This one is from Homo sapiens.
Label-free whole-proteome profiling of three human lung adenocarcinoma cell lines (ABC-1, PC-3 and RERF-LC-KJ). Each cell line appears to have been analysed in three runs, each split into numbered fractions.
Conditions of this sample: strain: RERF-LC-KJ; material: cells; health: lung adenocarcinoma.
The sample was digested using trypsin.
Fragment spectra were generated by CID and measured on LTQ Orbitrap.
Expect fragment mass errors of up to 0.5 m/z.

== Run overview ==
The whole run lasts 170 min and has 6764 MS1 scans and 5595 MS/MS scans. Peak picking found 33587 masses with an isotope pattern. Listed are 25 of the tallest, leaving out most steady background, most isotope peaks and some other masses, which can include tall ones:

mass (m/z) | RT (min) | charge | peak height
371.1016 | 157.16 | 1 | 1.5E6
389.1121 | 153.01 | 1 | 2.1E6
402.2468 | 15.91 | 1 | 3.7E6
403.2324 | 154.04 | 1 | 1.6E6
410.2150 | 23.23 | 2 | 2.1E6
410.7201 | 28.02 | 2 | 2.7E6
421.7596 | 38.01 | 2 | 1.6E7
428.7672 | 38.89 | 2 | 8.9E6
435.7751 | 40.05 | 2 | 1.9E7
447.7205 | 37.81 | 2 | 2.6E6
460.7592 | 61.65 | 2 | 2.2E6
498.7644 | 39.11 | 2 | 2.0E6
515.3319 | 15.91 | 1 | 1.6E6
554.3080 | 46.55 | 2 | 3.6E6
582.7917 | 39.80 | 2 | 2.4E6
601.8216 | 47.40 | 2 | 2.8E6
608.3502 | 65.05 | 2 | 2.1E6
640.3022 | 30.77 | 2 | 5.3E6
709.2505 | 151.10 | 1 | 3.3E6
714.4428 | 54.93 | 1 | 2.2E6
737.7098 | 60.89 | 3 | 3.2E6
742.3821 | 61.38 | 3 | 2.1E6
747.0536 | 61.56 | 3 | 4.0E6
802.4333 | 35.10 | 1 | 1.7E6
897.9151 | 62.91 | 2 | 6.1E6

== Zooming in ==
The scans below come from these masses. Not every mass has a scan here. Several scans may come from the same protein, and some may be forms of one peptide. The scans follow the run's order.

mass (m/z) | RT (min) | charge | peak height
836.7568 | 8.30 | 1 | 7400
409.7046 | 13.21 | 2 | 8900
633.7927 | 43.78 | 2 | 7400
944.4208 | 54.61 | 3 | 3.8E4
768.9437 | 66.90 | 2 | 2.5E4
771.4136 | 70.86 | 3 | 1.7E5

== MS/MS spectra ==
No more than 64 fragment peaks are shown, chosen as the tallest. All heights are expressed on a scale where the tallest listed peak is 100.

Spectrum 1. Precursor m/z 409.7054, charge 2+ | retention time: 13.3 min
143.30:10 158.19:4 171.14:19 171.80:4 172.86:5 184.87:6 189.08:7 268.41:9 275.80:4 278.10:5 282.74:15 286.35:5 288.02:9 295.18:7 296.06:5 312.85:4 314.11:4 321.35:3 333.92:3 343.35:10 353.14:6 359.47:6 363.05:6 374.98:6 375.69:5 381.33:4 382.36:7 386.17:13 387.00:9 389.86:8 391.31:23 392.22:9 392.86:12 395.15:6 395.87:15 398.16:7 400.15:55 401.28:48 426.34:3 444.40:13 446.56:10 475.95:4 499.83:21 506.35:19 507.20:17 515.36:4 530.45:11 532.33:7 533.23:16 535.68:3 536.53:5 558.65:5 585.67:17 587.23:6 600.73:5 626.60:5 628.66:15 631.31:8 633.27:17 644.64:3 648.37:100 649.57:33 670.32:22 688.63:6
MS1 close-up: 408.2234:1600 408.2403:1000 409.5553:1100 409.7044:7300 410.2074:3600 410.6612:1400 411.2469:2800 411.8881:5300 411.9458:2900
Leading candidate: AVDSAEAR
Probability correct: 0.95
Labelled peaks:
143.30 10 a2
158.19 4 y1-17
171.14 19 b2
171.80 4 ?
172.86 5 ?
184.87 6 ?
189.08 7 ?
268.41 9 ?
275.80 4 ?
278.10 5 ?
282.74 15 ?
286.35 5 b3
288.02 9 ?
295.18 7 ?
296.06 5 ?
312.85 4 ?
314.11 4 ?
321.35 3 ?
333.92 3 ?
343.35 10 ?
353.14 6 ?
359.47 6 ?
363.05 6 ?
374.98 6 ?
375.69 5 ?
381.33 4 ?
382.36 7 ?
386.17 13 ?
387.00 9 ?
389.86 8 ?
391.31 23 ?
392.22 9 ?
392.86 12 ?
395.15 6 ?
395.87 15 ?
398.16 7 ?
400.15 55 ?
401.28 48 ?
426.34 3 b5-18
444.40 13 b5
446.56 10 ?
475.95 4 ?
499.83 21 ?
506.35 19 ?
507.20 17 ?
515.36 4 y5-18
530.45 11 ?
532.33 7 ?
533.23 16 y5
535.68 3 ?
536.53 5 ?
558.65 5 ?
585.67 17 ?
587.23 6 ?
600.73 5 ?
626.60 5 ?
628.66 15 ?
631.31 8 y6-17
633.27 17 ?
644.64 3 ?
648.37 100 y6
649.57 33 ?
670.32 22 ?
688.63 6 ?

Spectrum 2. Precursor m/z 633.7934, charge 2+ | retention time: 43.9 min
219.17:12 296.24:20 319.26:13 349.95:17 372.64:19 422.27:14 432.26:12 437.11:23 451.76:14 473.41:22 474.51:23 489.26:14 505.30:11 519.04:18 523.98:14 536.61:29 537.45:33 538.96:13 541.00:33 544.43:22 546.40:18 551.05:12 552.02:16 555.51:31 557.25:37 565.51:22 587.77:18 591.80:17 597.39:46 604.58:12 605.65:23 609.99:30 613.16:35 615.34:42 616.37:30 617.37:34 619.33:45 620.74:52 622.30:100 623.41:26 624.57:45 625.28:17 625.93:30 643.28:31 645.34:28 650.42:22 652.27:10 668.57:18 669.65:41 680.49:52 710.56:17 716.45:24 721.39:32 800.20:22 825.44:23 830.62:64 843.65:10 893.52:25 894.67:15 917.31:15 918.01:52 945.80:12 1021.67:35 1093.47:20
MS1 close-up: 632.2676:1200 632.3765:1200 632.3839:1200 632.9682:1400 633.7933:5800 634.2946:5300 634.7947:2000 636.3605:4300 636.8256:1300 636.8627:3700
Leading candidate: DAYSGGAVNLYH
Probability correct: 0.99
Labelled peaks:
219.17 12 ?
296.24 20 ?
319.26 13 y2
349.95 17 ?
372.64 19 ?
422.27 14 ?
432.26 12 y3
437.11 23 b4
451.76 14 ?
473.41 22 ?
474.51 23 ?
489.26 14 ?
505.30 11 ?
519.04 18 ?
523.98 14 ?
536.61 29 ?
537.45 33 ?
538.96 13 ?
541.00 33 y10(2+)
544.43 22 ?
546.40 18 y4
551.05 12 ?
552.02 16 ?
555.51 31 ?
557.25 37 ?
565.51 22 ?
587.77 18 ?
591.80 17 ?
597.39 46 ?
604.58 12 ?
605.65 23 ?
609.99 30 ?
613.16 35 ?
615.34 42 ?
616.37 30 ?
617.37 34 ?
619.33 45 ?
620.74 52 ?
622.30 100 b7
623.41 26 b7 iso1
624.57 45 precursor-18(2+)
625.28 17 ?
625.93 30 ?
643.28 31 ?
645.34 28 y5
650.42 22 ?
652.27 10 ?
668.57 18 ?
669.65 41 ?
680.49 52 ?
710.56 17 ?
716.45 24 y6
721.39 32 b8
800.20 22 ?
825.44 23 ?
830.62 64 y8
843.65 10 ?
893.52 25 ?
894.67 15 ?
917.31 15 y9
918.01 52 ?
945.80 12 ?
1021.67 35 ?
1093.47 20 b11-18

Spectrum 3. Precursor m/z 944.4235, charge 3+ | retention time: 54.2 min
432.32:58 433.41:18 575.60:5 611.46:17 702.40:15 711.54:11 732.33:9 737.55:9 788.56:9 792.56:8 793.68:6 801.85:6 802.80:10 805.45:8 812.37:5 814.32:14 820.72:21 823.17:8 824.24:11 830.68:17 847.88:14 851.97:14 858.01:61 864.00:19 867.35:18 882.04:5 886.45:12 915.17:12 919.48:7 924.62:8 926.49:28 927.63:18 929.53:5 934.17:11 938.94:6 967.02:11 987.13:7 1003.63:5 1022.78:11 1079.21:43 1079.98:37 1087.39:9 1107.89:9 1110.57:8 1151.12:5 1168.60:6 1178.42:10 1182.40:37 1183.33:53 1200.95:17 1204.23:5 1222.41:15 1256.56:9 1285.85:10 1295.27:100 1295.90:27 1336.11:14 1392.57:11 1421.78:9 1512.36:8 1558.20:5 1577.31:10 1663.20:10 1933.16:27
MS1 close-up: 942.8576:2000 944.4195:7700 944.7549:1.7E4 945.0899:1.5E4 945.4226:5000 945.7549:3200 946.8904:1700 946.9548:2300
Leading candidate: [+42.0106]-AEPQPPSGGLTDEAALSC[+71.0371]C[+71.0371]SDADPSTK
Probability correct: 0.60
Labelled peaks:
432.32 58 y4
433.41 18 y4 iso1
575.60 5 ?
611.46 17 ?
702.40 15 ?
711.54 11 y13-18(2+)
732.33 9 b15(2+) or b7-17
737.55 9 ?
788.56 9 ?
792.56 8 ?
793.68 6 ?
801.85 6 ?
802.80 10 ?
805.45 8 ?
812.37 5 ?
814.32 14 ?
820.72 21 y15(2+)
823.17 8 ?
824.24 11 ?
830.68 17 ?
847.88 14 ?
851.97 14 ?
858.01 61 ?
864.00 19 ?
867.35 18 ?
882.04 5 ?
886.45 12 ?
915.17 12 ?
919.48 7 ?
924.62 8 ?
926.49 28 ?
927.63 18 ?
929.53 5 ?
934.17 11 ?
938.94 6 ?
967.02 11 ?
987.13 7 ?
1003.63 5 ?
1022.78 11 ?
1079.21 43 ?
1079.98 37 ?
1087.39 9 ?
1107.89 9 b21(2+)
1110.57 8 ?
1151.12 5 ?
1168.60 6 y10
1178.42 10 ?
1182.40 37 y23(2+)
1183.33 53 ?
1200.95 17 b23(2+)
1204.23 5 ?
1222.41 15 ?
1256.56 9 ?
1285.85 10 ?
1295.27 100 y25(2+)
1295.90 27 ?
1336.11 14 ?
1392.57 11 b14
1421.78 9 ?
1512.36 8 ?
1558.20 5 ?
1577.31 10 ?
1663.20 10 ?
1933.16 27 ?

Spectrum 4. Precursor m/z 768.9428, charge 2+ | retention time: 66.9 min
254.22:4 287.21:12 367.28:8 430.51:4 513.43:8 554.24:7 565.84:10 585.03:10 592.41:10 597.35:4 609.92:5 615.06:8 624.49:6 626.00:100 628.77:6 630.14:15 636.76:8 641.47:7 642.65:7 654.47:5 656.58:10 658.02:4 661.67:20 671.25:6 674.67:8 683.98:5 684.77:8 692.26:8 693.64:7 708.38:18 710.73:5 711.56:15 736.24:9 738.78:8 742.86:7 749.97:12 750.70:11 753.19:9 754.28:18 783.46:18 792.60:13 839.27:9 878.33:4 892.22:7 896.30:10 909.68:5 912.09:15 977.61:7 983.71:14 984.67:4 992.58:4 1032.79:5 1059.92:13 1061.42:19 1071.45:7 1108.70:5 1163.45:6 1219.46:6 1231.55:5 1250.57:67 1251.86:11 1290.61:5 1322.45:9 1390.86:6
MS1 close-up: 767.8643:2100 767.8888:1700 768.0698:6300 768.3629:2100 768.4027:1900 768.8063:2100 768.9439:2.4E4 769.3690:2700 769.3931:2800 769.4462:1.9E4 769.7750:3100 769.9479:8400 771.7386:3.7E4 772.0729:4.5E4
Leading candidate: SQAPGISLPGVLVGNK
Probability correct: 0.90
Labelled peaks:
254.22 4 ?
287.21 12 b3
367.28 8 b4-17
430.51 4 ?
513.43 8 ?
554.24 7 b6
565.84 10 ?
585.03 10 ?
592.41 10 ?
597.35 4 ?
609.92 5 ?
615.06 8 ?
624.49 6 ?
626.00 100 y13(2+)
628.77 6 ?
630.14 15 ?
636.76 8 ?
641.47 7 ?
642.65 7 ?
654.47 5 ?
656.58 10 ?
658.02 4 ?
661.67 20 y14(2+)
671.25 6 ?
674.67 8 ?
683.98 5 ?
684.77 8 ?
692.26 8 ?
693.64 7 ?
708.38 18 ?
710.73 5 ?
711.56 15 ?
736.24 9 b8-18
738.78 8 ?
742.86 7 ?
749.97 12 ?
750.70 11 ?
753.19 9 ?
754.28 18 b8
783.46 18 y8
792.60 13 ?
839.27 9 ?
878.33 4 ?
892.22 7 ?
896.30 10 y9
909.68 5 ?
912.09 15 ?
977.61 7 ?
983.71 14 y10
984.67 4 y10 iso1
992.58 4 ?
1032.79 5 ?
1059.92 13 ?
1061.42 19 ?
1071.45 7 ?
1108.70 5 ?
1163.45 6 ?
1219.46 6 b13
1231.55 5 ?
1250.57 67 y13
1251.86 11 ?
1290.61 5 ?
1322.45 9 ?
1390.86 6 b15

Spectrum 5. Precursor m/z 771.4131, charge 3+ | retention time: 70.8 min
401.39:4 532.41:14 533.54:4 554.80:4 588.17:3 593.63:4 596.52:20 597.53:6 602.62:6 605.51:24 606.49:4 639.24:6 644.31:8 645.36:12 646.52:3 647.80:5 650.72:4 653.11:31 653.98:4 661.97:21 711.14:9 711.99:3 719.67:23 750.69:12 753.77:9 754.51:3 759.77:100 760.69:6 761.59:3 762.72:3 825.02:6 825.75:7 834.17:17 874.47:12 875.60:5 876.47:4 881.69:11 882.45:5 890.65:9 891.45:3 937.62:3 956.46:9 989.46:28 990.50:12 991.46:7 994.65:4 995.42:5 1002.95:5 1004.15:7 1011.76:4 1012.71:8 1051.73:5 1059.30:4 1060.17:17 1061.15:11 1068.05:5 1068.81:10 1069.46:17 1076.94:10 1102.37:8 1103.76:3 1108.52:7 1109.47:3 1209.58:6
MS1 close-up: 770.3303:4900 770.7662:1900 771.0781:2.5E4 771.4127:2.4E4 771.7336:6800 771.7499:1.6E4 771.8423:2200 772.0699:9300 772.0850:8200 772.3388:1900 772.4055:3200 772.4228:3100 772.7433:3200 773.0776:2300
Leading candidate: RNENTFLDLTVQQIEHLNK
Probability correct: 0.60
Labelled peaks:
401.39 4 ?
532.41 14 ?
533.54 4 ?
554.80 4 ?
588.17 3 ?
593.63 4 ?
596.52 20 y10-18(2+)
597.53 6 ?
602.62 6 ?
605.51 24 y10(2+)
606.49 4 ?
639.24 6 ?
644.31 8 ?
645.36 12 ?
646.52 3 ?
647.80 5 ?
650.72 4 ?
653.11 31 ?
653.98 4 ?
661.97 21 y11(2+)
711.14 9 ?
711.99 3 ?
719.67 23 y12(2+) or y18(3+)
750.69 12 ?
753.77 9 y6
754.51 3 ?
759.77 100 ?
760.69 6 ?
761.59 3 ?
762.72 3 ?
825.02 6 ?
825.75 7 ?
834.17 17 ?
874.47 12 ?
875.60 5 ?
876.47 4 ?
881.69 11 y7
882.45 5 ?
890.65 9 ?
891.45 3 ?
937.62 3 ?
956.46 9 ?
989.46 28 ?
990.50 12 ?
991.46 7 ?
994.65 4 ?
995.42 5 ?
1002.95 5 ?
1004.15 7 ?
1011.76 4 ?
1012.71 8 ?
1051.73 5 ?
1059.30 4 ?
1060.17 17 ?
1061.15 11 ?
1068.05 5 ?
1068.81 10 ?
1069.46 17 ?
1076.94 10 ?
1102.37 8 ?
1103.76 3 b9
1108.52 7 ?
1109.47 3 ?
1209.58 6 ?

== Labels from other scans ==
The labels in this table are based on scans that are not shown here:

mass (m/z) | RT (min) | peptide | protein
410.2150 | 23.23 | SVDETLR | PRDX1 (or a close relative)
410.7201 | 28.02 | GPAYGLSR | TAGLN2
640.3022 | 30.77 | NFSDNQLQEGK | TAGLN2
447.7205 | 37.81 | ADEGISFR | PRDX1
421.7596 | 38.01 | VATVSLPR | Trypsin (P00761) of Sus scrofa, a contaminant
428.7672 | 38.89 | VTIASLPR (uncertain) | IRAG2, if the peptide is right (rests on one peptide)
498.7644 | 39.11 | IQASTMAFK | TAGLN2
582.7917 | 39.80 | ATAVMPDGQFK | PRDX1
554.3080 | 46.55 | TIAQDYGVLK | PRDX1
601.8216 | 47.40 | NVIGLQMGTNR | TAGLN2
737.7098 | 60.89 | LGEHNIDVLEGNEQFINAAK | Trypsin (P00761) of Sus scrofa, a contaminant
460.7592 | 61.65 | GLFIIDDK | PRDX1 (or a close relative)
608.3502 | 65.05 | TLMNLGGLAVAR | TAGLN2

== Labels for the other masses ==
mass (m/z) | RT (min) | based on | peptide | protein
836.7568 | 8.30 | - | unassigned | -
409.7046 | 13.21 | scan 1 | AVDSAEAR | IFT27
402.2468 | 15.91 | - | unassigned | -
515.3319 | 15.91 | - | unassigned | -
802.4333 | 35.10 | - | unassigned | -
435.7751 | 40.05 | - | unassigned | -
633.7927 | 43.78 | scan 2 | DAYSGGAVNLYH | PSMB5
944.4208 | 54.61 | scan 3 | [+42.0106]-AEPQPPSGGLTDEAALSC[+71.0371]C[+71.0371]SDADPSTK (uncertain) | GLO1, if the peptide is right
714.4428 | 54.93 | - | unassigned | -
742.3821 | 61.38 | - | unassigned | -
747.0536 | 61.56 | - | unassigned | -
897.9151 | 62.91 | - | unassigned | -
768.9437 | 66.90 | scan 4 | SQAPGISLPGVLVGNK | IFT27
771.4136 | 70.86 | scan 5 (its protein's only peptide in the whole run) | RNENTFLDLTVQQIEHLNK (uncertain) | UGP2, if the peptide is right (rests on one peptide)
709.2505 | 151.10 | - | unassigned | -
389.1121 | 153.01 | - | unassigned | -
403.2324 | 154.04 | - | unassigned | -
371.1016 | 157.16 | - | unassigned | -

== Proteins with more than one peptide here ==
- Scans 1 and 4: 2 peptides of Intraflagellar transport protein 27 homolog (IFT27, Q9BW83). These scans cover residues 109-124 and 132-139 of its 186 residues.